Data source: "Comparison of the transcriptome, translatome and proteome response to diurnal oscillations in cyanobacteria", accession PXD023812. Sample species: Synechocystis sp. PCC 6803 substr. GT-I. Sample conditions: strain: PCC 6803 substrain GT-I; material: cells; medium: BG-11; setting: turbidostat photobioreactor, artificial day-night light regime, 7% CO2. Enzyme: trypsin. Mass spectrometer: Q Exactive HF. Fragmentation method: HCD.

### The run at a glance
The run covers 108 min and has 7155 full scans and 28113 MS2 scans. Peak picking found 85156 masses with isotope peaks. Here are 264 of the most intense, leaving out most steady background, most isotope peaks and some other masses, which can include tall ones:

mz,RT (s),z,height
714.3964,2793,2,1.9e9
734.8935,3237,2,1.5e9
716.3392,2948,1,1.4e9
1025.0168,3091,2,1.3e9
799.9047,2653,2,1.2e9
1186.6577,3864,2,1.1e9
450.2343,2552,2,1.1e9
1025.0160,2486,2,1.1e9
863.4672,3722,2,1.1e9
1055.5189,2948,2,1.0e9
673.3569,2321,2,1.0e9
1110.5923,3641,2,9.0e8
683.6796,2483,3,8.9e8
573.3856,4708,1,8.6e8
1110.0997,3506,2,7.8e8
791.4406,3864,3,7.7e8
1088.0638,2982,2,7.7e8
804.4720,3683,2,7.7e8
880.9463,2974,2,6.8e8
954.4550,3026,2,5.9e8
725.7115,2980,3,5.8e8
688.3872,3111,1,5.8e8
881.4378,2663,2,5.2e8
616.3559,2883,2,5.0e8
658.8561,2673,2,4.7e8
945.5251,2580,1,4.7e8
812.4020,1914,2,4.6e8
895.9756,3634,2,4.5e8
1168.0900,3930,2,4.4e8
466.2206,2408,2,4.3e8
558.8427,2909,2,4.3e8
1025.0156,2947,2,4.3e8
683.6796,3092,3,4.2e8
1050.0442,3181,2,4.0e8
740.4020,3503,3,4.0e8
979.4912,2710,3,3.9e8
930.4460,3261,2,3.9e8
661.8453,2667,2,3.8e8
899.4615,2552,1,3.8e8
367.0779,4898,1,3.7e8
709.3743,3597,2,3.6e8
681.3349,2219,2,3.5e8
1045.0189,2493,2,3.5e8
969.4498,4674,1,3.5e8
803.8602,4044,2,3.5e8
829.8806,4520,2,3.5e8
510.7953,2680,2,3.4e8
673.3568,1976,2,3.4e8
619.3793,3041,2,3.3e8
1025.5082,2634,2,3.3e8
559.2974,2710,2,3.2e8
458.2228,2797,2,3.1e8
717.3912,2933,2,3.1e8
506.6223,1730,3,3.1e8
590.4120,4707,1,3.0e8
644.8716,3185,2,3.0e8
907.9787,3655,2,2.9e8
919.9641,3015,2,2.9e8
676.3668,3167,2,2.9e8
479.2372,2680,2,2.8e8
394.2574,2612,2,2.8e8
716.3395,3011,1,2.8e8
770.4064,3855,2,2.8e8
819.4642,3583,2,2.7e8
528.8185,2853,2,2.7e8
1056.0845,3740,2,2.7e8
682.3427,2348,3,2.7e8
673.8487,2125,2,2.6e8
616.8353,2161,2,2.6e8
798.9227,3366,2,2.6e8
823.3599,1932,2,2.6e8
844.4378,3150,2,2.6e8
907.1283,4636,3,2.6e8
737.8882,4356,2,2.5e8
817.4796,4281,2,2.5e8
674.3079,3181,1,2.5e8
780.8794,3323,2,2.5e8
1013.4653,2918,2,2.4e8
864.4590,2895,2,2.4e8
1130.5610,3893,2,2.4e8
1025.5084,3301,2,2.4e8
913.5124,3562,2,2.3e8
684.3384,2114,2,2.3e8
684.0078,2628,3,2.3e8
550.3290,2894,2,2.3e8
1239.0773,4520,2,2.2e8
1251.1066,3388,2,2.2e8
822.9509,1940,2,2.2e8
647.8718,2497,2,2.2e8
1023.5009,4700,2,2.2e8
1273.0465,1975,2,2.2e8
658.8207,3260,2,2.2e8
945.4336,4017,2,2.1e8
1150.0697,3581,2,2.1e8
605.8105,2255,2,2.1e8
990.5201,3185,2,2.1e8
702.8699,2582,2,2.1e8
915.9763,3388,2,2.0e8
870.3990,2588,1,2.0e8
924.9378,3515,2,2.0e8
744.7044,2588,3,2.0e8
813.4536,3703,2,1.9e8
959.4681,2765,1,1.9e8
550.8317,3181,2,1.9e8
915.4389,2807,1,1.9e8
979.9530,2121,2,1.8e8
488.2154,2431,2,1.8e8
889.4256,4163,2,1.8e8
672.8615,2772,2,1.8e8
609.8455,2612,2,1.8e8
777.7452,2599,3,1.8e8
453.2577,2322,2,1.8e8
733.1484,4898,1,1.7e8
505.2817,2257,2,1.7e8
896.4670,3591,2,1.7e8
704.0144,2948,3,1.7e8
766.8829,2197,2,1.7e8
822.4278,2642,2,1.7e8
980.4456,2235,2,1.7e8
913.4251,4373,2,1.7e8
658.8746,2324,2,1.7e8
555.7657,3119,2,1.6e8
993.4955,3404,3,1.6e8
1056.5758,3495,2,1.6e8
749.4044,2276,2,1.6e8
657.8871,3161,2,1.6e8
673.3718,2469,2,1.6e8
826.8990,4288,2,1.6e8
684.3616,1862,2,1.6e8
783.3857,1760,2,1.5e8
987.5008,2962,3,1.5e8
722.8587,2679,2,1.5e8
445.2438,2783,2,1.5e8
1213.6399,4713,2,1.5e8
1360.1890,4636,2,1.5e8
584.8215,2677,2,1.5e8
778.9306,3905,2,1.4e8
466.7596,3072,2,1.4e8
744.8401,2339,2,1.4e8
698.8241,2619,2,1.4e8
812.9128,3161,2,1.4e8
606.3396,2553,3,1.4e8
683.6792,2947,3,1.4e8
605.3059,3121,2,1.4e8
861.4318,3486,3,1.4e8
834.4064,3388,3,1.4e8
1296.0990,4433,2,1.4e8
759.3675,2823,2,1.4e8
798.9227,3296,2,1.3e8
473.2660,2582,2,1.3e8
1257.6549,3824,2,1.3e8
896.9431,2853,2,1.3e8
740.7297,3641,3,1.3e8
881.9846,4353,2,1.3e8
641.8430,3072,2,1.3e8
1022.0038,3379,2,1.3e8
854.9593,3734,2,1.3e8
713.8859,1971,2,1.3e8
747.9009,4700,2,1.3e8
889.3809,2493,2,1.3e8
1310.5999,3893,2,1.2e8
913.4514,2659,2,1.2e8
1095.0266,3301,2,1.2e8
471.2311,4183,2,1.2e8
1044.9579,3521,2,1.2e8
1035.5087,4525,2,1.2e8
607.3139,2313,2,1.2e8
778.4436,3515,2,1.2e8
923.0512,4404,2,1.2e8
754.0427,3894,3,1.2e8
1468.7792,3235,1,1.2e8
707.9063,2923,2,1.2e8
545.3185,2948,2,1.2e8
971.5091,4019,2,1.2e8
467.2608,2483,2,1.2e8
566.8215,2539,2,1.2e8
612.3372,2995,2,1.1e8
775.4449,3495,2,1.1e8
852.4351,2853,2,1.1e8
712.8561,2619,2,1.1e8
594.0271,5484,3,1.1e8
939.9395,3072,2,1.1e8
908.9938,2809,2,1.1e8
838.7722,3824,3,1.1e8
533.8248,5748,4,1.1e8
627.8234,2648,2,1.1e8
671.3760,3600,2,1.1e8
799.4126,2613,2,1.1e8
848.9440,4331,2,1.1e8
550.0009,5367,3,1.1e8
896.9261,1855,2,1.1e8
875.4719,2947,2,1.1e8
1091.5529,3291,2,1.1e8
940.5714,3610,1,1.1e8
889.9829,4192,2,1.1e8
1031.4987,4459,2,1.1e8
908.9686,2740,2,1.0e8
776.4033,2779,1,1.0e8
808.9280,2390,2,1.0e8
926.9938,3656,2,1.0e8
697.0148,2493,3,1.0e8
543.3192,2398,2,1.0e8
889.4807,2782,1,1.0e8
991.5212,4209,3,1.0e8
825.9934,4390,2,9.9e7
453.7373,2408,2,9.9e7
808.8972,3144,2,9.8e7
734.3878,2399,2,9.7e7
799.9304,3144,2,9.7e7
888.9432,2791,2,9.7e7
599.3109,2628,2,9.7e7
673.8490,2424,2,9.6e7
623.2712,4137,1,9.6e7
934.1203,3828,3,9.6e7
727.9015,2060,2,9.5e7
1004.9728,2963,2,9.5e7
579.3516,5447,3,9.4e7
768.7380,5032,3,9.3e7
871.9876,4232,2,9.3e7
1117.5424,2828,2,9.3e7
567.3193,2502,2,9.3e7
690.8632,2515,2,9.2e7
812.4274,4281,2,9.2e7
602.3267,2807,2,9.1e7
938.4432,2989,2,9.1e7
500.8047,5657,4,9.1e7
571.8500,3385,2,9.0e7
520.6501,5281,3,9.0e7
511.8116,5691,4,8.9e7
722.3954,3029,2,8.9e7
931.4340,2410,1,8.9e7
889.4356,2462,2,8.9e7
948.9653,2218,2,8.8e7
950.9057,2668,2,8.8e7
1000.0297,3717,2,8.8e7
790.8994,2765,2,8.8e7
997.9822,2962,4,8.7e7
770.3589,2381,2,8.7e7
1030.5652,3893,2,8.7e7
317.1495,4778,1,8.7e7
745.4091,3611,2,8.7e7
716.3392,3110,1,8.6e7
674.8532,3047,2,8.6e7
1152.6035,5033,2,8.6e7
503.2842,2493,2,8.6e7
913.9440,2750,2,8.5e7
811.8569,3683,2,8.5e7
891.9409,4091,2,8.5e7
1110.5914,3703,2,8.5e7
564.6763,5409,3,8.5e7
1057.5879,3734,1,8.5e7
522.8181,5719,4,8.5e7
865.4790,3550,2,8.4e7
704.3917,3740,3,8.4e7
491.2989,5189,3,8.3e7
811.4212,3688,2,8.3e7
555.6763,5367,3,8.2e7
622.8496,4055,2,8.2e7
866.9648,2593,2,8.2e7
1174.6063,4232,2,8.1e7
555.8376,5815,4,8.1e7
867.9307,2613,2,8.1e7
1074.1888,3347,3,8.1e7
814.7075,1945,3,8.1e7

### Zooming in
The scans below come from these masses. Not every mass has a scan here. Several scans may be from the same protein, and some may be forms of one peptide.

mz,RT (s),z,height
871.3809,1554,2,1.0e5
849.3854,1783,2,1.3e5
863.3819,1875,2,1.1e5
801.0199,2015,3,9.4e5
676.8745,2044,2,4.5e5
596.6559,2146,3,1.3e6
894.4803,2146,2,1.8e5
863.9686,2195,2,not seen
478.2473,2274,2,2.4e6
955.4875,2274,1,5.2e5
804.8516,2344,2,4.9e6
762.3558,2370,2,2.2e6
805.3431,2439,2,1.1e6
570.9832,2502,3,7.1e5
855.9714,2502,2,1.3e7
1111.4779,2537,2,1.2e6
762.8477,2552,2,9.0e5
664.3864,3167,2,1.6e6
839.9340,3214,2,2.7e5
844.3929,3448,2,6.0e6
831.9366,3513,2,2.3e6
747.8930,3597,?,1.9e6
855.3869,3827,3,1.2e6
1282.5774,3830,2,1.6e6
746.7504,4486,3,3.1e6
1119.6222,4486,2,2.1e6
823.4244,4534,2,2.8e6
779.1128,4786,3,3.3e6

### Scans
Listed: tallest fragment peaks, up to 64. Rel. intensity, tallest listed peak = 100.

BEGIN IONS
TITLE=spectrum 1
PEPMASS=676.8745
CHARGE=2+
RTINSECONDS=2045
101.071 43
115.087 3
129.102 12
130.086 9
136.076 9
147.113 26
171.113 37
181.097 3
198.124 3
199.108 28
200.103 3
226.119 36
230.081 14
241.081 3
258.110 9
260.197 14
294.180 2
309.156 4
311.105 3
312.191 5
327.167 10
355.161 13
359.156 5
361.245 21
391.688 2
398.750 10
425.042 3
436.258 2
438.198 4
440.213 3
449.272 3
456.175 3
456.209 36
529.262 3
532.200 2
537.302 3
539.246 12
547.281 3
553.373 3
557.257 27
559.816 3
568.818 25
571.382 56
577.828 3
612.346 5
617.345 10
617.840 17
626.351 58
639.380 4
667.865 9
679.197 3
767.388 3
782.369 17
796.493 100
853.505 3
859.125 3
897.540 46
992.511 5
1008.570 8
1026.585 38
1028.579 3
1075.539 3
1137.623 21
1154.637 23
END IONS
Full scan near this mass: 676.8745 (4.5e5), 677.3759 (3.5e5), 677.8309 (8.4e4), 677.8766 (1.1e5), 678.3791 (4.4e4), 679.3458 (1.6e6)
Suggested sequence: TPQETPQPLTLK
Match probability: 99%
Other possibilities: none
Fragment assignments: 101.071 (imm(Q)), 129.102 (y1-H2O), 130.086 (y1-NH3), 147.113 (y1), 171.113 (a2), 181.097 (b2-H2O), 198.124 (int. PQ-CO), 199.108 (b2), 226.119 (int. PQ), 258.110 (int. QE), 260.197 (y2), 294.180 (int. PLT-H2O), 309.156 (b3-H2O), 312.191 (int. PLT), 327.167 (b3), 355.161 (int. PQE), 359.156 (int. QET), 361.245 (y3), 398.750 (y7²⁺), 436.258 (int. PQPL), 438.198 (b4-H2O), 449.272 (y8²⁺), 456.209 (b4), 529.262 (a5), 537.302 (int. PQPLT), 539.246 (b5-H2O), 553.373 (y5-H2O), 557.257 (b5), 568.818 (y10-H2O²⁺), 571.382 (y5), 577.828 (y10²⁺), 617.345 (y11-H2O²⁺), 617.840 (y11-NH3²⁺), 626.351 (y11²⁺), 667.865 (p-H2O²⁺), 782.369 (b7), 796.493 (y7), 897.540 (y8), 992.511 (b9), 1008.570 (y9-H2O), 1026.585 (y9), 1075.539 (b10-H2O), 1137.623 (y10-NH3), 1154.637 (y10)

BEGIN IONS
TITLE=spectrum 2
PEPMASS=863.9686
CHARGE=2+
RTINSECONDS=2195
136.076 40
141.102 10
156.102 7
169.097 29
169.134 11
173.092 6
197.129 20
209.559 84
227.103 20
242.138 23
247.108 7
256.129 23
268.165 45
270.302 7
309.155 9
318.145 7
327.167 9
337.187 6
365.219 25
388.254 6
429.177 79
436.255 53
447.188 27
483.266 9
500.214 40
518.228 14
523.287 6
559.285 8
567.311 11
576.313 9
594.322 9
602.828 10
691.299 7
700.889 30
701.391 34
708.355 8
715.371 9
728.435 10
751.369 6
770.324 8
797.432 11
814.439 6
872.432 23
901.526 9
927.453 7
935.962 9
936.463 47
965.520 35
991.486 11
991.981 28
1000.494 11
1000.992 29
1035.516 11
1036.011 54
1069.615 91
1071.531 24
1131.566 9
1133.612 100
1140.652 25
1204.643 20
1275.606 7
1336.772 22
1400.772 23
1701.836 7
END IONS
Suggested sequence: SAPAPVAPAPAPAPM(ox)PIR
Match probability: 90%
Other possibilities: none
Fragment assignments: 256.129 (b3), 268.165 (int. APV), 309.155 (b4-H2O), 327.167 (b4), 337.187 (int. APAP), 365.219 (int. PAPV), 436.255 (int. PAPVA), 483.266 (y9²⁺), 523.287 (b6), 567.311 (y11²⁺), 576.313 (b7-H2O), 594.322 (b7), 602.828 (y12²⁺), 700.889 (y14²⁺), 701.391 (y14²⁺+i), 797.432 (y7), 901.526 (y9-CH4SO), 965.520 (y9), 1069.615 (y11-CH4SO), 1133.612 (y11), 1140.652 (y12-CH4SO), 1204.643 (y12), 1336.772 (y14-CH4SO), 1400.772 (y14)

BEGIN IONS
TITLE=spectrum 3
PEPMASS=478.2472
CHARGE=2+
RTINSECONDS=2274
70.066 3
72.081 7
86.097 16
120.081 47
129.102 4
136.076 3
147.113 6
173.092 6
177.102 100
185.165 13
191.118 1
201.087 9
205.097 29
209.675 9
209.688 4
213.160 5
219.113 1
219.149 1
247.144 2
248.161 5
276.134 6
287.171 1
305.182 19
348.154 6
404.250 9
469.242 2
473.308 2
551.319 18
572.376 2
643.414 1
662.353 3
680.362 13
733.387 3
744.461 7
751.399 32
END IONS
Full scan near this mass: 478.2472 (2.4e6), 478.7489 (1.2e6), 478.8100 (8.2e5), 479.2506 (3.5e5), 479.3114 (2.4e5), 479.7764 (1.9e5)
Suggested sequence: GFAEFVGTK
Match probability: 99%
Other possibilities: none
Fragment assignments: 72.081 (imm(V)), 120.081 (imm(F)), 129.102 (y1-H2O), 147.113 (y1), 173.092 (int. AE-CO), 177.102 (a2), 191.118 (int. FA-CO), 201.087 (int. AE), 205.097 (b2), 219.113 (int. FA), 219.149 (int. FV-CO), 247.144 (int. FV), 248.161 (y2), 276.134 (b3), 287.171 (y3-H2O), 305.182 (y3), 348.154 (int. FAE), 404.250 (y4), 469.242 (p-H2O²⁺), 551.319 (y5), 662.353 (y6-H2O), 680.362 (y6), 733.387 (y7-H2O), 751.399 (y7)

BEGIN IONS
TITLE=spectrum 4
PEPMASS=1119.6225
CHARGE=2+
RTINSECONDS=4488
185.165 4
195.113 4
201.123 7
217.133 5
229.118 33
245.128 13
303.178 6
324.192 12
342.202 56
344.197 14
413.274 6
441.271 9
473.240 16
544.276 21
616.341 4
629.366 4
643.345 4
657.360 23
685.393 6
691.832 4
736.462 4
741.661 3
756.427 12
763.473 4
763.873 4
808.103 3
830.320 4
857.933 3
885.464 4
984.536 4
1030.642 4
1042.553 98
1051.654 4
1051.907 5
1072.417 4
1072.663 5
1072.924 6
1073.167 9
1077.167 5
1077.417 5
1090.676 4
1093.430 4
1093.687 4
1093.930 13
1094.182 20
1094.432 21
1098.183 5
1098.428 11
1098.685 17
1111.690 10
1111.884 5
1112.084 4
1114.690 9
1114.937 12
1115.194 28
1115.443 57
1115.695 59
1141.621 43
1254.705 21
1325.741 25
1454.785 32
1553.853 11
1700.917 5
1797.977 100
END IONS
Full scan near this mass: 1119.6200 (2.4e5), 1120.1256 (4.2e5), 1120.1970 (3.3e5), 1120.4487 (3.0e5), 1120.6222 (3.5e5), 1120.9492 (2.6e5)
Suggested sequence: EVLVPFVEAIVPTVELAEQR
Match probability: 98%
Other possibilities: none
Fragment assignments: 201.123 (a2), 217.133 (int. PF-CO), 229.118 (b2), 245.128 (int. PF), 303.178 (y2), 324.192 (b3-H2O), 342.202 (b3), 344.197 (int. VPF), 413.274 (a4), 441.271 (b4), 473.240 (int. PFVE), 544.276 (int. PFVEA), 616.341 (y5), 657.360 (int. PFVEAI), 685.393 (b6), 984.536 (b9), 1042.553 (y9), 1141.621 (y10), 1254.705 (y11), 1325.741 (y12), 1454.785 (y13), 1553.853 (y14), 1700.917 (y15), 1797.977 (y16)

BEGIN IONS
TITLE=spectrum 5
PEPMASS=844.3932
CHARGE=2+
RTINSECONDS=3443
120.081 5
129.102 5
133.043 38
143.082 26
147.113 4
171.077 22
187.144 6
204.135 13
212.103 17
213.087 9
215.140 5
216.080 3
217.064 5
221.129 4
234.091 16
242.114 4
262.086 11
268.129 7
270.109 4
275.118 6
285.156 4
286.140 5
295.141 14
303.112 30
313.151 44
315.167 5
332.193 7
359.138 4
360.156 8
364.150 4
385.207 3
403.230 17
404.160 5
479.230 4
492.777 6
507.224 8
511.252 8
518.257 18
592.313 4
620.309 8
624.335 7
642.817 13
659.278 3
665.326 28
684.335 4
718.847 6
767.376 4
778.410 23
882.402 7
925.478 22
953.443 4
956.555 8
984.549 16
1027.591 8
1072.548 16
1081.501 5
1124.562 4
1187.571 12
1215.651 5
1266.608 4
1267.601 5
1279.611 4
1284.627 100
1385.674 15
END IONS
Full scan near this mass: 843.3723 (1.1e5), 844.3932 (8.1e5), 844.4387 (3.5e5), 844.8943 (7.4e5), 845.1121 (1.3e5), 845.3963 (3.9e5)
Suggested sequence: AAC(cam)TPDFFLFDAQGK
Match probability: 99%
Other possibilities: none
Fragment assignments: 120.081 (imm(F)), 129.102 (y1-H2O), 133.043 (imm(C(cam))), 143.082 (b2), 147.113 (y1), 204.135 (y2), 213.087 (int. PD), 234.091 (int. C(cam)T-CO), 262.086 (int. C(cam)T), 275.118 (a3), 303.112 (b3), 315.167 (y3-NH3), 332.193 (y3), 359.138 (int. C(cam)TP), 360.156 (int. PDF), 403.230 (y4), 404.160 (b4), 507.224 (int. PDFF), 518.257 (y5), 620.309 (int. PDFFL), 642.817 (y11²⁺), 665.326 (y6), 684.335 (y12-H2O²⁺), 767.376 (int. PDFFLF), 778.410 (y7), 925.478 (y8), 1072.548 (y9), 1187.571 (y10), 1266.608 (y11-H2O), 1267.601 (y11-NH3), 1284.627 (y11), 1385.674 (y12)

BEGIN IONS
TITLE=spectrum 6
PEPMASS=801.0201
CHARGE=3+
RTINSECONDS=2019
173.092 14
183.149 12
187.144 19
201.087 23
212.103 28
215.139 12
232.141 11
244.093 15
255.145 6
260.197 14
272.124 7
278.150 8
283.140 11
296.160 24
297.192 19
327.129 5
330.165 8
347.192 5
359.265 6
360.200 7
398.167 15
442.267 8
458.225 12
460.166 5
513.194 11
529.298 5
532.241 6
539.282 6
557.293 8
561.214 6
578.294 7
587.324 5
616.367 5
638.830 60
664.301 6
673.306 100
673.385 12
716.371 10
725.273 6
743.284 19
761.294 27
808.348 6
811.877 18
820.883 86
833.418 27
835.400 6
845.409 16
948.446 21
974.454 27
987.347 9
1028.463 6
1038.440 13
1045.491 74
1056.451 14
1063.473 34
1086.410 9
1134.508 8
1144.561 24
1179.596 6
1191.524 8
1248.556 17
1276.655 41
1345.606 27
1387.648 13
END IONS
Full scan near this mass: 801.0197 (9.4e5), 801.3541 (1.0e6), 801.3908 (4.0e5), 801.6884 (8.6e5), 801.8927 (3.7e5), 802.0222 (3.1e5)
Suggested sequence: no reliable match
Part of the spectrum fits: TLDQVAEEENLQGR [z=2] - 215.139 (b2), 232.141 (y2), 330.165 (b3), 360.200 (y3), 458.225 (b4), 557.293 (b5), 587.324 (y5), 716.371 (y6), 845.409 (y7), 974.454 (y8), 1045.491 (y9), 1144.561 (y10), 1387.648 (y12)

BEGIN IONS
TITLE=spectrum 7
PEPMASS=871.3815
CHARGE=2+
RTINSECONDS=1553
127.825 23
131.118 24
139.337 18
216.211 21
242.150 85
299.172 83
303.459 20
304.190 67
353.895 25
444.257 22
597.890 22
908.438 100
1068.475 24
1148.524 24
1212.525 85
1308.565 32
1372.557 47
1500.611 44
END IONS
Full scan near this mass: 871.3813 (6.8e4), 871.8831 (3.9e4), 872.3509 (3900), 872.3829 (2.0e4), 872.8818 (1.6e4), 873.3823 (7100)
Suggested sequence: LQGAC(cam)GSC(cam)PS(fo)STM(ox)TLK
Match probability: 10%
Other possibilities: LQGAC(cam)GSC(cam)PSS(fo)TM(ox)TLK (confidence 10%); LQGAC(cam)GSC(cam)PSST(fo)M(ox)TLK (confidence 5%); LQGAC(cam)GSC(cam)PSSTM(ox)T(fo)LK (confidence 5%); another sequence or form (confidence 70%)
Fragment assignments for the leading candidate: 242.150 (b2), 299.172 (b3), 908.438 (y8), 1068.475 (y9), 1148.524 (y11-CH4SO), 1212.525 (y11), 1308.565 (y12-CH4SO), 1372.557 (y12), 1500.611 (y14)

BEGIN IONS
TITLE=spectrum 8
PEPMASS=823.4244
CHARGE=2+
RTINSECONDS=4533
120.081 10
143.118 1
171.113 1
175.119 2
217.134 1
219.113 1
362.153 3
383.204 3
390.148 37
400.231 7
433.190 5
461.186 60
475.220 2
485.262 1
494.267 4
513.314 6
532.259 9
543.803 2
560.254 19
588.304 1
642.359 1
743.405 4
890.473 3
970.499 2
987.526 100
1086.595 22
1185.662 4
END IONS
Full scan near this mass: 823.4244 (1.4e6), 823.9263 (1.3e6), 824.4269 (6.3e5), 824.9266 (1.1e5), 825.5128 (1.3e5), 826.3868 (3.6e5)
Suggested sequence: (pyro)-QMFAVVPFTELPQR
Match probability: 99%
Other possibilities: none
Fragment assignments: 120.081 (imm(F)), 143.118 (int. AV-CO), 171.113 (int. AV), 175.119 (y1), 219.113 (int. FA), 362.153 (a3), 383.204 (y3-NH3), 390.148 (b3), 400.231 (y3), 433.190 (a4), 461.186 (b4), 475.220 (int. PFTE), 485.262 (y8-H2O²⁺), 494.267 (y8²⁺), 513.314 (y4), 532.259 (a5), 543.803 (y9²⁺), 560.254 (b5), 588.304 (int. PFTEL), 642.359 (y5), 743.405 (y6), 890.473 (y7), 970.499 (y8-NH3), 987.526 (y8), 1086.595 (y9), 1185.662 (y10)

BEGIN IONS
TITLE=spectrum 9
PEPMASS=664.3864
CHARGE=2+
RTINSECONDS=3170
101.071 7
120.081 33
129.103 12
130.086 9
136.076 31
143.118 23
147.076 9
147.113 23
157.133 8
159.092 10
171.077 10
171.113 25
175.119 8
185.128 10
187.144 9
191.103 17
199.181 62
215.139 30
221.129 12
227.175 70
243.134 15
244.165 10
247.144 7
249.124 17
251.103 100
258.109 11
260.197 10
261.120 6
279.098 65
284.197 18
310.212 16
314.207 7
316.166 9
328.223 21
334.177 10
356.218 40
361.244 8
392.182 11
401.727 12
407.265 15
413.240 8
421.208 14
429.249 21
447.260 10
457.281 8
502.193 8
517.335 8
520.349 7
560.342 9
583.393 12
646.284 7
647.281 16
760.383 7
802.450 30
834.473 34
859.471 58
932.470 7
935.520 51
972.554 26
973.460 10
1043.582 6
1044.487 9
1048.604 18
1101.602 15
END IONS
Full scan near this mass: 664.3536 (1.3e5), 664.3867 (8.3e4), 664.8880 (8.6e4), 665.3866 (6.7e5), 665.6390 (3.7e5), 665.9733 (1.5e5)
Suggested sequence: LLEIGPGMGVLTK
Match probability: 98%
Other possibilities: none
Fragment assignments: 129.103 (y1-H2O), 130.086 (y1-NH3), 147.113 (y1), 199.181 (a2), 227.175 (b2), 314.207 (int. VLT), 328.223 (a3), 356.218 (b3), 361.244 (y3), 401.727 (y8²⁺), 413.240 (int. LEIG), 517.335 (y5), 802.450 (y8), 859.471 (y9), 972.554 (y10), 1101.602 (y11)
Likely interfering peptide: DYLTGQEIFLK [z=2] - 260.197 (y2), 279.098 (b2), 392.182 (b3), 407.265 (y3), 520.349 (y4), 834.473 (y7), 935.520 (y8), 1048.604 (y9)

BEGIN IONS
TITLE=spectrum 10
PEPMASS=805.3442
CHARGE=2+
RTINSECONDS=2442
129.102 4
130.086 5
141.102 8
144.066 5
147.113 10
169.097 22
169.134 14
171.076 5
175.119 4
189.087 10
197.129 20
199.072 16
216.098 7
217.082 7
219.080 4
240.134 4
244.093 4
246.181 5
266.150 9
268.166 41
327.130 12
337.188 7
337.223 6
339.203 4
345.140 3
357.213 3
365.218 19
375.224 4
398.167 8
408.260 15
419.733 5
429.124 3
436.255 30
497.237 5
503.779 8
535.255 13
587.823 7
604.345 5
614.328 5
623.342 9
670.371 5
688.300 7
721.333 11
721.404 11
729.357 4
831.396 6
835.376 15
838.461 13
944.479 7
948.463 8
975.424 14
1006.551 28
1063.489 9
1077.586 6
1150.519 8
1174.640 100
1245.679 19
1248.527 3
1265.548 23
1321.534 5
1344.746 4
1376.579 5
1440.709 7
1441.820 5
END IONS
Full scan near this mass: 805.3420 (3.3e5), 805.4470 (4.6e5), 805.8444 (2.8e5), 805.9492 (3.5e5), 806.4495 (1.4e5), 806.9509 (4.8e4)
Suggested sequence: DTQN(deam)SDLNWC(cam)EVK
Match probability: 99%
Other possibilities: none
Fragment assignments: 129.102 (y1-H2O), 130.086 (y1-NH3), 147.113 (y1), 189.087 (a2), 199.072 (b2-H2O), 217.082 (b2), 246.181 (y2), 327.130 (b3-H2O), 345.140 (b3), 357.213 (y3-H2O), 375.224 (y3), 535.255 (y4), 688.300 (y11-H2O²⁺), 721.333 (y5), 835.376 (y6), 948.463 (y7), 1063.489 (y8), 1150.519 (y9), 1248.527 (y10-NH3), 1265.548 (y10), 1376.579 (y11-NH3)

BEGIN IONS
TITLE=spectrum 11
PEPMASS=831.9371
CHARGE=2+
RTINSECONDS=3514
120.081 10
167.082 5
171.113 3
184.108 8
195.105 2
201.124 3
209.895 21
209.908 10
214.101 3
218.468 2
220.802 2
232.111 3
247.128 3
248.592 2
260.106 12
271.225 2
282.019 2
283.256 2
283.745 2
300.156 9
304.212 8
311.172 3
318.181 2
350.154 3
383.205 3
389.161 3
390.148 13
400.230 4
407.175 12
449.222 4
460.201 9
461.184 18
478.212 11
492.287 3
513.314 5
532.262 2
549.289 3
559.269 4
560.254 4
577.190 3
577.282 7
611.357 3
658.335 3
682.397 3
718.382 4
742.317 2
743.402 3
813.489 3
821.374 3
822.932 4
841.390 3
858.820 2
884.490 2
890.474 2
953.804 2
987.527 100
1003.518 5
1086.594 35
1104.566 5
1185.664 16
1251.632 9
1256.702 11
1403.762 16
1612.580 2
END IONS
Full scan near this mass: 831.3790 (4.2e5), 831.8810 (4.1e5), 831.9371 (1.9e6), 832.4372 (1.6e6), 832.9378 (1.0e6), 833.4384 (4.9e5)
Relative to scan 8, this peptide measures about 17.03 Da heavier. The peaks in common include that scan's y3, y4, y6, y7, y8, y9 and y10. Shifted by that mass: scan 8's b3 to 407.175, b4 to 478.212, b5 to 577.282.
Suggested sequence: QMFAVVPFTELPQR
Match probability: 99%
Other possibilities: none
Fragment assignments: 120.081 (imm(F)), 232.111 (a2), 260.106 (b2), 318.181 (int. FAV), 350.154 (int. MFA), 383.205 (y3-NH3), 389.161 (b3-H2O), 390.148 (b3-NH3), 400.230 (y3), 407.175 (b3), 449.222 (int. MFAV), 460.201 (b4-H2O), 461.184 (b4-NH3), 478.212 (b4), 513.314 (y4), 549.289 (a5), 559.269 (b5-H2O), 560.254 (b5-NH3), 577.282 (b5), 658.335 (b6-H2O), 743.402 (y6), 822.932 (p-H2O²⁺), 890.474 (y7), 987.527 (y8), 1086.594 (y9), 1185.664 (y10), 1256.702 (y11), 1403.762 (y12)
Likely interfering peptide: LGELFTGDLPETMIK [z=2] - 171.113 (b2), 300.156 (b3), 492.287 (y4), 718.382 (y6), 1003.518 (y9), 1104.566 (y10), 1251.632 (y11)

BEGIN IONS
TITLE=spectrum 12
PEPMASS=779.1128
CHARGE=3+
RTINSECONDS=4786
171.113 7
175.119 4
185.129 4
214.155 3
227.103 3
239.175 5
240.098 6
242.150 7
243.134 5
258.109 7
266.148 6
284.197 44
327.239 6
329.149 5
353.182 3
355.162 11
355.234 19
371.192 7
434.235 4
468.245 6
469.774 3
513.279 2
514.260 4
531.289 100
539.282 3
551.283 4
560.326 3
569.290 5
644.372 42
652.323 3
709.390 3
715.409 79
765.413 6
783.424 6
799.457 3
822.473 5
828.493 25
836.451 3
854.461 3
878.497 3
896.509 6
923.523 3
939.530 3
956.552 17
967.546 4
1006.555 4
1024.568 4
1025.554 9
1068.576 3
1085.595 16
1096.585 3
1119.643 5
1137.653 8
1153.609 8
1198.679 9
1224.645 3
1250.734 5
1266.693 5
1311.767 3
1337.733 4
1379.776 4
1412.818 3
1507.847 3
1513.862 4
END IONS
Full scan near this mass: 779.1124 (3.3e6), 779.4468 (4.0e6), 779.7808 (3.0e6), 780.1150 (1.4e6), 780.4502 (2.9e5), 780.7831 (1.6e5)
Suggested sequence: GLIAPEQLTTLLEQLALPSTAR
Match probability: 99%
Other possibilities: none
Fragment assignments: 171.113 (b2), 175.119 (y1), 185.129 (int. IA), 214.155 (int. QL-CO), 227.103 (int. PE), 240.098 (int. EQ-H2O), 242.150 (int. QL), 243.134 (int. LE), 258.109 (int. EQ), 266.148 (y5²⁺), 284.197 (b3), 327.239 (a4), 353.182 (int. EQL-H2O), 355.162 (int. PEQ), 355.234 (b4), 371.192 (int. EQL), 434.235 (y4), 468.245 (int. PEQL), 469.774 (y9-H2O²⁺), 513.279 (y5-H2O), 514.260 (y5-NH3), 531.289 (y5), 569.290 (int. PEQLT), 644.372 (y6), 709.390 (b7), 715.409 (y7), 822.473 (b8), 828.493 (y8), 923.523 (b9), 939.530 (y9-NH3), 956.552 (y9), 1006.555 (b10-H2O), 1024.568 (b10), 1068.576 (y10-NH3), 1085.595 (y10), 1119.643 (b11-H2O), 1137.653 (b11), 1198.679 (y11), 1250.734 (b12), 1311.767 (y12), 1379.776 (b13), 1412.818 (y13), 1507.847 (b14), 1513.862 (y14)

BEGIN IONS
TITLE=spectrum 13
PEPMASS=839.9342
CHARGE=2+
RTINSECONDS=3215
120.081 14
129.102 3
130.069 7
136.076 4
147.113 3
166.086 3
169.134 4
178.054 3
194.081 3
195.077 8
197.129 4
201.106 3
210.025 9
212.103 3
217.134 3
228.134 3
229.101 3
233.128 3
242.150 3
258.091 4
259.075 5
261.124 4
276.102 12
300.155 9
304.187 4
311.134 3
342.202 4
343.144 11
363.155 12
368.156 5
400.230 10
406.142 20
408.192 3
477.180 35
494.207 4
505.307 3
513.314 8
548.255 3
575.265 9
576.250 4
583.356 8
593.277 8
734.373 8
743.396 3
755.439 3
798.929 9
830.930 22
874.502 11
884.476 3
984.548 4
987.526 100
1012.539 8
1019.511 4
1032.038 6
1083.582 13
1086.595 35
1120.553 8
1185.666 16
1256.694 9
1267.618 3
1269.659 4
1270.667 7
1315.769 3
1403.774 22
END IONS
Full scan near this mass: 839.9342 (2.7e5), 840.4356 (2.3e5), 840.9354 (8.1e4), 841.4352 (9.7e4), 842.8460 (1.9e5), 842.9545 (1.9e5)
Against scan 11, the neutral mass is about 15.99 Da heavier. Recurring here: that scan's y3, y4, y6, y8, y9, y10, y11 and y12. Moved by the same mass: that scan's b2 to 276.102, b4 to 494.207, b5 to 593.277.
Suggested sequence: QM(ox)FAVVPFTELPQR
Match probability: 99%
Other possibilities: none
Fragment assignments: 120.081 (imm(F)), 169.134 (int. VP-CO), 197.129 (int. VP), 212.103 (b2-CH4SO), 258.091 (b2-H2O), 259.075 (b2-NH3), 276.102 (b2), 400.230 (y3), 406.142 (b3-NH3), 477.180 (b4-NH3), 494.207 (b4), 513.314 (y4), 575.265 (b5-H2O), 576.250 (b5-NH3), 593.277 (b5), 743.396 (y6), 830.930 (p-H2O²⁺), 987.526 (y8), 1019.511 (b9-H2O), 1086.595 (y9), 1185.666 (y10), 1256.694 (y11), 1403.774 (y12)

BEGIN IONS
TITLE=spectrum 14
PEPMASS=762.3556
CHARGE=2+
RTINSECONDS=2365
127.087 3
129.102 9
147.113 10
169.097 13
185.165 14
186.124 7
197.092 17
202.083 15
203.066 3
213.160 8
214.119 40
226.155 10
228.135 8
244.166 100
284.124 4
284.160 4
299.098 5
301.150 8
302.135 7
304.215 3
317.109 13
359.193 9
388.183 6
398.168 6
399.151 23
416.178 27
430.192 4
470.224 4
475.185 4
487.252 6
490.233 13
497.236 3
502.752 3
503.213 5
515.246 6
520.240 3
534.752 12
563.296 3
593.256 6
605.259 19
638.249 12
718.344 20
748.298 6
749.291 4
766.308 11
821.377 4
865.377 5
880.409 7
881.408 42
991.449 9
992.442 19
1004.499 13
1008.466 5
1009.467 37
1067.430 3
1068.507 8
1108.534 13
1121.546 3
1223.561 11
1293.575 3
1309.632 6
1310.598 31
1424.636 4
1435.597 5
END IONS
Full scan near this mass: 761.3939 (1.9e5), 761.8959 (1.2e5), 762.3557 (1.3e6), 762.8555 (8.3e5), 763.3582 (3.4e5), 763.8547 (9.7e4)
Suggested sequence: VNSDVQYLDMDPK
Match probability: 99%
Other possibilities: none
Fragment assignments: 129.102 (y1-H2O), 147.113 (y1), 186.124 (a2), 197.092 (b2-NH3), 202.083 (int. NS), 203.066 (int. SD), 214.119 (b2), 226.155 (y2-H2O), 228.135 (int. VQ), 244.166 (y2), 284.124 (b3-NH3), 299.098 (int. NSD-H2O), 301.150 (b3), 302.135 (int. SDV), 317.109 (int. NSD), 359.193 (y3), 388.183 (a4), 398.168 (b4-H2O), 399.151 (b4-NH3), 416.178 (b4), 430.192 (int. SDVQ), 475.185 (int. LDMD), 487.252 (a5), 490.233 (y4), 497.236 (b5-H2O), 515.246 (b5), 520.240 (int. QYLD), 605.259 (y5), 718.344 (y6), 881.408 (y7), 991.449 (y8-H2O), 992.442 (y8-NH3), 1009.467 (y8), 1108.534 (y9), 1223.561 (y10), 1293.575 (y11-NH3), 1310.598 (y11), 1424.636 (y12)

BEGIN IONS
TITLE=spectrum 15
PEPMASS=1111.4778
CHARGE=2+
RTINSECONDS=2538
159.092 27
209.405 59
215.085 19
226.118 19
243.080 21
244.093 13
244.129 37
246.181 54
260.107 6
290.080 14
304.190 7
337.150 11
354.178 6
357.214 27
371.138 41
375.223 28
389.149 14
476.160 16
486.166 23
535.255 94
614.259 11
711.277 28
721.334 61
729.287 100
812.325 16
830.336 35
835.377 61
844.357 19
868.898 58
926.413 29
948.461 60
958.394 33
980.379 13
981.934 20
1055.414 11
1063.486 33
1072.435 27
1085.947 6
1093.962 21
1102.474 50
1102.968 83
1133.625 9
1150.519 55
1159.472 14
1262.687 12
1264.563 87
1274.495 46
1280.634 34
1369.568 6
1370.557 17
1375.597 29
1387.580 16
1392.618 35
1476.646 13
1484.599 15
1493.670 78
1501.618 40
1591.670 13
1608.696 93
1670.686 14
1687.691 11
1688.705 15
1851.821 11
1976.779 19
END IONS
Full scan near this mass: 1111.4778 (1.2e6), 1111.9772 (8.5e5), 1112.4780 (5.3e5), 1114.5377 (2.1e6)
Relative to scan 10, the neutral mass is about 612.27 Da heavier. The peaks in common include that scan's y2, y3, y4, y5, y6, y7, y8 and y9.
Suggested sequence: C(pyrocam)VQDKDTQNSDLNWC(cam)EVK
Match probability: 75%
Other possibilities: another sequence or form (confidence 25%)
Fragment assignments: 159.092 (imm(W)), 215.085 (a2), 243.080 (b2), 244.093 (int. QD), 244.129 (int. DK), 246.181 (y2), 290.080 (int. C(cam)E), 357.214 (y3-H2O), 371.138 (b3), 375.223 (y3), 389.149 (int. C(cam)EV), 476.160 (int. WC(cam)E), 486.166 (b4), 535.255 (y4), 614.259 (b5), 711.277 (b6-H2O), 721.334 (y5), 729.287 (b6), 812.325 (b7-H2O), 830.336 (b7), 835.377 (y6), 844.357 (b14²⁺), 868.898 (y14²⁺), 926.413 (y15²⁺), 948.461 (y7), 958.394 (b8), 980.379 (b16-NH3²⁺), 981.934 (y16-NH3²⁺), 1055.414 (b9-NH3), 1063.486 (y8), 1072.435 (b9), 1102.474 (p-H2O²⁺), 1102.968 (p-NH3²⁺), 1150.519 (y9), 1159.472 (b10), 1264.563 (y10), 1274.495 (b11), 1369.568 (b12-H2O), 1370.557 (b12-NH3), 1375.597 (y11-NH3), 1387.580 (b12), 1392.618 (y11), 1476.646 (y12-NH3), 1484.599 (b13-NH3), 1493.670 (y12), 1501.618 (b13), 1591.670 (y13-NH3), 1608.696 (y13), 1670.686 (b14-NH3), 1687.691 (b14), 1688.705 (b14+i), 1851.821 (y15), 1976.779 (b16)

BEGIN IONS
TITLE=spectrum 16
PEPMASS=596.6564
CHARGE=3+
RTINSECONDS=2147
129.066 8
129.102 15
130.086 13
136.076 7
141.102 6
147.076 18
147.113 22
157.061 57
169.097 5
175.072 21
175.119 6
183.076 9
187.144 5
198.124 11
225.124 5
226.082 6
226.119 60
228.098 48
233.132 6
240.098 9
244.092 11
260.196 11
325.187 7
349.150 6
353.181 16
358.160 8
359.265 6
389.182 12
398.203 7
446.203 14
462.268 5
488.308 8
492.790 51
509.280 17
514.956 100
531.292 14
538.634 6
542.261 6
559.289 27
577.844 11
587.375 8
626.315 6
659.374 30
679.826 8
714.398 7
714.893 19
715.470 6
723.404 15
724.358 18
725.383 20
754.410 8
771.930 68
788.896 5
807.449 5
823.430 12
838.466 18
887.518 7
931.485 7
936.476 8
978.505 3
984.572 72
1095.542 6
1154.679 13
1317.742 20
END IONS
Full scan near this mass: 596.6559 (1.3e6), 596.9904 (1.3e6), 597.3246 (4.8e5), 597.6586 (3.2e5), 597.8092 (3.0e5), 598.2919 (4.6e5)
Suggested sequence: SSAPQYGLPGDKVEVIK
Match probability: 99%
Other possibilities: none
Fragment assignments: 129.102 (y1-H2O), 130.086 (y1-NH3), 136.076 (imm(Y)), 141.102 (int. AP-CO), 147.076 (a2), 147.113 (y1), 157.061 (b2-H2O), 169.097 (int. AP), 175.072 (b2), 198.124 (int. PQ-CO), 226.119 (int. PQ), 228.098 (b3-H2O), 260.196 (y2), 325.187 (int. GLPG), 349.150 (int. QYG), 359.265 (y3), 389.182 (int. PQY), 398.203 (int. PGDK), 446.203 (int. PQYG), 488.308 (y4), 492.790 (y9²⁺), 514.956 (y14³⁺), 538.634 (y15³⁺), 559.289 (int. PQYGL), 577.844 (y11²⁺), 587.375 (y5), 626.315 (int. PGDKVE), 659.374 (y12²⁺), 714.398 (y13-H2O²⁺), 714.893 (y13-NH3²⁺), 715.470 (y6), 723.404 (y13²⁺), 771.930 (y14²⁺), 807.449 (y15²⁺), 887.518 (y8), 984.572 (y9), 1154.679 (y11), 1317.742 (y12)

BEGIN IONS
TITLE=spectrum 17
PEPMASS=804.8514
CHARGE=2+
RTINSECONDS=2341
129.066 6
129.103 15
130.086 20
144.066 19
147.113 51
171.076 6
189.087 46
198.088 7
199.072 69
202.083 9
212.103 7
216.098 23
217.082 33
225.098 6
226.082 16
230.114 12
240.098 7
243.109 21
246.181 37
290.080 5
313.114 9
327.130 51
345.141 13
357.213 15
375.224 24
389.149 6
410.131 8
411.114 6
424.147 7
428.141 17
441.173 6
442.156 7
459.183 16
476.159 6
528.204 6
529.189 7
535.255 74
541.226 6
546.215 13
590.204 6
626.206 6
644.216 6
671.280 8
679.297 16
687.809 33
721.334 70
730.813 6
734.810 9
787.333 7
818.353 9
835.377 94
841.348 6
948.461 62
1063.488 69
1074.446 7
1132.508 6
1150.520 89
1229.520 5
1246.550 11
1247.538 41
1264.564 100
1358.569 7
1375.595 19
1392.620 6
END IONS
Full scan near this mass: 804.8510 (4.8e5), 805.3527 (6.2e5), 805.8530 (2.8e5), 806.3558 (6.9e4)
Relative to scan 10, the neutral mass is about 0.99 Da lighter. The peaks in common include that scan's y2, y3, y4, y5, y6, y7, y8 and y9. Shifted by that mass: scan 10's y10 to 1264.564.
Suggested sequence: DTQNSDLNWC(cam)EVK
Match probability: 99%
Other possibilities: none
Fragment assignments: 129.103 (y1-H2O), 130.086 (y1-NH3), 147.113 (y1), 189.087 (a2), 199.072 (b2-H2O), 202.083 (int. NS), 212.103 (int. TQ-H2O), 217.082 (b2), 230.114 (int. TQ), 243.109 (int. QN), 246.181 (y2), 290.080 (int. C(cam)E), 327.130 (b3-H2O), 345.141 (b3), 357.213 (y3-H2O), 375.224 (y3), 389.149 (int. C(cam)EV), 441.173 (b4-H2O), 442.156 (b4-NH3), 459.183 (b4), 476.159 (int. WC(cam)E), 528.204 (b5-H2O), 529.189 (b5-NH3), 535.255 (y4), 546.215 (b5), 590.204 (int. NWC(cam)E), 644.216 (b6-NH3), 687.809 (y11-H2O²⁺), 721.334 (y5), 818.353 (y6-NH3), 835.377 (y6), 948.461 (y7), 1063.488 (y8), 1074.446 (b9), 1132.508 (y9-H2O), 1150.520 (y9), 1246.550 (y10-H2O), 1247.538 (y10-NH3), 1264.564 (y10), 1375.595 (y11-NH3), 1392.620 (y11)

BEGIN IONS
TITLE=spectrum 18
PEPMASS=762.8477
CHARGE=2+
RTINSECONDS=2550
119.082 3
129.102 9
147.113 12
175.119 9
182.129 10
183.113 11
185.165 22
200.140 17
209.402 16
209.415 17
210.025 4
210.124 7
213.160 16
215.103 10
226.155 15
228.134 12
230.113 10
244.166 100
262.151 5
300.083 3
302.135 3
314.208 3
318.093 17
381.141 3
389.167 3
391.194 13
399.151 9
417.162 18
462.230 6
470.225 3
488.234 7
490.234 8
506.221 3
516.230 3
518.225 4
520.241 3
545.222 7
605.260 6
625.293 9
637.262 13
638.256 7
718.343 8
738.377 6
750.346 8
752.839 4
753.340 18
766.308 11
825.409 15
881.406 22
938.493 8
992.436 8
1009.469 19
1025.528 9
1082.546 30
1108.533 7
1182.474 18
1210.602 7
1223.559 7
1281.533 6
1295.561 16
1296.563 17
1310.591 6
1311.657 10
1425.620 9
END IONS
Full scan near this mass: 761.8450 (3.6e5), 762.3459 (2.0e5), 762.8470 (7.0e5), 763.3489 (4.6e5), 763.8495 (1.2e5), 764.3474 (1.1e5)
Against scan 14, this peptide measures about 0.98 Da heavier. Shared peaks include scan 14's y4, y5, y6, y7, y8, y9, y10 and y11. Shifted by that mass: scan 14's b2 to 215.103, b3 to 302.135, b4 to 417.162, b5 to 516.230, y12 to 1425.620.
Suggested sequence: VN(deam)SDVQYLDMDPK
Match probability: 99%
Other possibilities: none
Fragment assignments: 129.102 (y1-H2O), 147.113 (y1), 215.103 (b2), 226.155 (y2-H2O), 244.166 (y2), 300.083 (int. N(deam)SD-H2O), 302.135 (b3), 318.093 (int. N(deam)SD), 389.167 (a4), 391.194 (int. VQY), 399.151 (b4-H2O), 417.162 (b4), 488.234 (a5), 490.234 (y4), 506.221 (int. DVQY), 516.230 (b5), 520.241 (int. QYLD), 605.260 (y5), 718.343 (y6), 881.406 (y7), 992.436 (y8-NH3), 1009.469 (y8), 1108.533 (y9), 1223.559 (y10), 1281.533 (b11), 1310.591 (y11), 1425.620 (y12)

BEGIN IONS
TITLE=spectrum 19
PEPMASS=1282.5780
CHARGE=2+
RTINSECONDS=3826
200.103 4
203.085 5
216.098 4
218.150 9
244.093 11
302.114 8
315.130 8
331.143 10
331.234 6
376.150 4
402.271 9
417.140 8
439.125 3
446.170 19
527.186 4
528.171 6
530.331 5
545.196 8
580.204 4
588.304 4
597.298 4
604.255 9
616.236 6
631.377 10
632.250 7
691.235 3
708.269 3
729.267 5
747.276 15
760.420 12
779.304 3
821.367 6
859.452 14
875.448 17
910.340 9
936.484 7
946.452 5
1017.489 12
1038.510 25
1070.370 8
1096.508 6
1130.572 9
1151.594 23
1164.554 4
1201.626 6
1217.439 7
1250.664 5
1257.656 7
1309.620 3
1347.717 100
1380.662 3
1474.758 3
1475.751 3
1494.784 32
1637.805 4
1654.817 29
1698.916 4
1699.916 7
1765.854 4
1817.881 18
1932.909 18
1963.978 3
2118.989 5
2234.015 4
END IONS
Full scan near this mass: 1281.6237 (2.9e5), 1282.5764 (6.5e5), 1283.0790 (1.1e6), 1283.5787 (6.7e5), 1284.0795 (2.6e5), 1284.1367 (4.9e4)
Suggested sequence: MAQDWDYC(cam)FPVLYDETQAIAK
Match probability: 99%
Other possibilities: none
Fragment assignments: 200.103 (int. AQ), 203.085 (b2), 216.098 (int. QD-CO), 218.150 (y2), 244.093 (int. QD), 302.114 (int. DW), 315.130 (int. AQD), 331.143 (b3), 331.234 (y3), 402.271 (y4), 417.140 (int. DWD), 439.125 (int. DYC(cam)), 446.170 (b4), 530.331 (y5), 545.196 (int. QDWD), 580.204 (int. DWDY), 588.304 (int. PVLYD), 604.255 (a5), 631.377 (y6), 632.250 (b5), 729.267 (b6-H2O), 747.276 (b6), 760.420 (y7), 875.448 (y8), 910.340 (b7), 1038.510 (y9), 1070.370 (b8), 1151.594 (y10), 1217.439 (b9), 1250.664 (y11), 1347.717 (y12), 1494.784 (y13), 1654.817 (y14), 1817.881 (y15), 1932.909 (y16), 2118.989 (y17), 2234.015 (y18)

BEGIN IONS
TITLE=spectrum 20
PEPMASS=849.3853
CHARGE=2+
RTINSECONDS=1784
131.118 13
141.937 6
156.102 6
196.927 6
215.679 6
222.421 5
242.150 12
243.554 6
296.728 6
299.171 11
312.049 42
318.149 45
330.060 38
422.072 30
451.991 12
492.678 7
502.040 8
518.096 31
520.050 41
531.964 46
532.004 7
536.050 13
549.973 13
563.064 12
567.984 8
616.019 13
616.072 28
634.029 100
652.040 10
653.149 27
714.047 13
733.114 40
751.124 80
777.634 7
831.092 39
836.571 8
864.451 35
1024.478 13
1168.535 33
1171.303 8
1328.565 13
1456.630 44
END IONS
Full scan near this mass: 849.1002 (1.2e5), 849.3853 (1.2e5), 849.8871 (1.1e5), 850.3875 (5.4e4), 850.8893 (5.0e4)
Suggested sequence: LQGAC(cam)GSC(cam)PSSTMTLK
Match probability: 90%
Other possibilities: none
Fragment assignments: 242.150 (b2), 299.171 (b3), 864.451 (y8), 1024.478 (y9), 1168.535 (y11), 1328.565 (y12), 1456.630 (y14)

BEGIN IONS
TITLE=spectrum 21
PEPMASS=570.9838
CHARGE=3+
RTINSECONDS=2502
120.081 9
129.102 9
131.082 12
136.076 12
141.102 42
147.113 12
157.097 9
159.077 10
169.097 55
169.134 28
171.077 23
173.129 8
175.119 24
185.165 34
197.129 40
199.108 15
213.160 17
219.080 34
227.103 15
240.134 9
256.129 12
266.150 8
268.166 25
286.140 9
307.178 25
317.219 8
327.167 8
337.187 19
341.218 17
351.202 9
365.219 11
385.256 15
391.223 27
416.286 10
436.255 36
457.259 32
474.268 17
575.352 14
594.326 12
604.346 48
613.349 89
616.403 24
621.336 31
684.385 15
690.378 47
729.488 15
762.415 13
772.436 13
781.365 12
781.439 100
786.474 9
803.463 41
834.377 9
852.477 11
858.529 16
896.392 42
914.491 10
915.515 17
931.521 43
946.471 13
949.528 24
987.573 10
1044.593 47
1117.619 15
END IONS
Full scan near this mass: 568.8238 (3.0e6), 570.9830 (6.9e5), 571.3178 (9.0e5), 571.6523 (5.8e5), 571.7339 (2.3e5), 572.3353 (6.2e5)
Relative to scan 2, this peptide measures about 15.99 Da lighter. Recurring here: that scan's b3, b4 and b7. Moved by the same mass: scan 2's y7 to 781.439, y9 to 949.528, y11 to 1117.619.
Suggested sequence: SAPAPVAPAPAPAPMPIR
Match probability: 99%
Other possibilities: none
Fragment assignments: 131.082 (a2), 159.077 (b2), 175.119 (y1), 240.134 (int. APA), 256.129 (b3), 266.150 (int. PAP), 268.166 (int. APV), 307.178 (y5²⁺), 327.167 (b4), 337.187 (int. APAP), 365.219 (int. PAPV), 385.256 (y3), 391.223 (y7²⁺), 436.255 (int. PAPVA), 594.326 (b7), 613.349 (y5), 684.385 (y6), 762.415 (b9), 781.439 (y7), 852.477 (y8), 949.528 (y9), 1117.619 (y11)

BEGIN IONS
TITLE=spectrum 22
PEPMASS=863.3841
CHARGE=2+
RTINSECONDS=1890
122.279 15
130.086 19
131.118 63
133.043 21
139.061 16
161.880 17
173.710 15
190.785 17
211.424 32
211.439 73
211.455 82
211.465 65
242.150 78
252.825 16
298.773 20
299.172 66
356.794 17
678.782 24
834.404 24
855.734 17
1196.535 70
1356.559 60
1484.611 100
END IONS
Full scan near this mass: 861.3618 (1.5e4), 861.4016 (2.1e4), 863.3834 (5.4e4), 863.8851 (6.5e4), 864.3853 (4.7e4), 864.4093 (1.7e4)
Suggested sequence: LQGAC(cam)GSC(cam)PS(fo)STMTLK
Match probability: 10%
Other possibilities: LQGAC(cam)GSC(cam)PSS(fo)TMTLK (confidence 10%); LQGAC(cam)GS(fo)C(cam)PSSTMTLK (confidence 10%); LQGAC(cam)GSC(cam)PSSTMT(fo)LK (confidence 5%); another sequence or form (confidence 65%)
Fragment assignments for the leading candidate: 130.086 (y1-NH3), 133.043 (imm(C(cam))), 242.150 (b2), 299.172 (b3), 678.782 (y12²⁺), 1196.535 (y11), 1356.559 (y12), 1484.611 (y14)

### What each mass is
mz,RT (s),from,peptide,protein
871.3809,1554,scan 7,LQGAC(cam)GSC(cam)PS(fo)STM(ox)TLK (only a guess),"NifU protein (P74558), if the peptide is right"
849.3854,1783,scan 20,LQGAC(cam)GSC(cam)PSSTMTLK,NifU protein (P74558)
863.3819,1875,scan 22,LQGAC(cam)GSC(cam)PS(fo)STMTLK (only a guess),"NifU protein (P74558), if the peptide is right"
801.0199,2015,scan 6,unknown,-
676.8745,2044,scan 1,TPQETPQPLTLK,rimM
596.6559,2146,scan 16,SSAPQYGLPGDKVEVIK,Slr0333 protein (Q55541)
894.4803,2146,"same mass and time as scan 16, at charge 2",SSAPQYGLPGDKVEVIK,Slr0333 protein (Q55541)
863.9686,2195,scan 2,SAPAPVAPAPAPAPM(ox)PIR,Sll1338 protein (P74534)
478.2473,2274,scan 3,GFAEFVGTK,3-amino-5-hydroxybenzoic acid synthase (P73264)
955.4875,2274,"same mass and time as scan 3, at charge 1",GFAEFVGTK,3-amino-5-hydroxybenzoic acid synthase (P73264)
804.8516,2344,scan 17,DTQNSDLNWC(cam)EVK,Slr0333 protein (Q55541)
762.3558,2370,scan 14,VNSDVQYLDMDPK,3-amino-5-hydroxybenzoic acid synthase (P73264)
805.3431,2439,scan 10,DTQN(deam)SDLNWC(cam)EVK,Slr0333 protein (Q55541)
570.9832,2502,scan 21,SAPAPVAPAPAPAPMPIR,Sll1338 protein (P74534)
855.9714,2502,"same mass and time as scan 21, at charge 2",SAPAPVAPAPAPAPMPIR,Sll1338 protein (P74534)
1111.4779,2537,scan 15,C(pyrocam)VQDKDTQNSDLNWC(cam)EVK (uncertain),"Slr0333 protein (Q55541), if the peptide is right"
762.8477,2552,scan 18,VN(deam)SDVQYLDMDPK,3-amino-5-hydroxybenzoic acid synthase (P73264)
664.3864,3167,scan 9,LLEIGPGMGVLTK,rsmA
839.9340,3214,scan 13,QM(ox)FAVVPFTELPQR,Slr1150 protein (P73279)
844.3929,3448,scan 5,AAC(cam)TPDFFLFDAQGK,Sll1289 protein (P73178)
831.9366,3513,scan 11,QMFAVVPFTELPQR,Slr1150 protein (P73279)
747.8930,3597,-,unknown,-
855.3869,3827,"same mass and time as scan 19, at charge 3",MAQDWDYC(cam)FPVLYDETQAIAK,Sll1289 protein (P73178)
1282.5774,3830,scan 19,MAQDWDYC(cam)FPVLYDETQAIAK,Sll1289 protein (P73178)
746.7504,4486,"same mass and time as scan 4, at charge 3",EVLVPFVEAIVPTVELAEQR,rimM
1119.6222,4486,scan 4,EVLVPFVEAIVPTVELAEQR,rimM
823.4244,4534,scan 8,(pyro)-QMFAVVPFTELPQR,Slr1150 protein (P73279)
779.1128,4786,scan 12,GLIAPEQLTTLLEQLALPSTAR,rsmA

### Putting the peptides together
- Scans 1 and 4: 2 peptides of Ribosome maturation factor RimM (rimM, P74035). These scans cover residues 53-64 and 155-174 of its 185 residues.
- Scans 3, 14 and 18: 2 peptides of 3-amino-5-hydroxybenzoic acid synthase (slr1140, P73264). These scans cover residues 45-53 and 96-108 of its 378 residues.
- Scans 5 and 19: 2 peptides of Sll1289 protein (sll1289, P73178). These scans cover residues 95-115 and 119-133 of its 194 residues.
- Scans 9 and 12: 2 peptides of Ribosomal RNA small subunit methyltransferase A (rsmA, P72666). These scans cover residues 43-55 and 240-261 of its 284 residues.
- Scans 10, 16 and 17: 2 peptides of Slr0333 protein (slr0333, Q55541). These scans cover residues 50-66 and 72-84 of its 106 residues. Scan 15 may belong here too.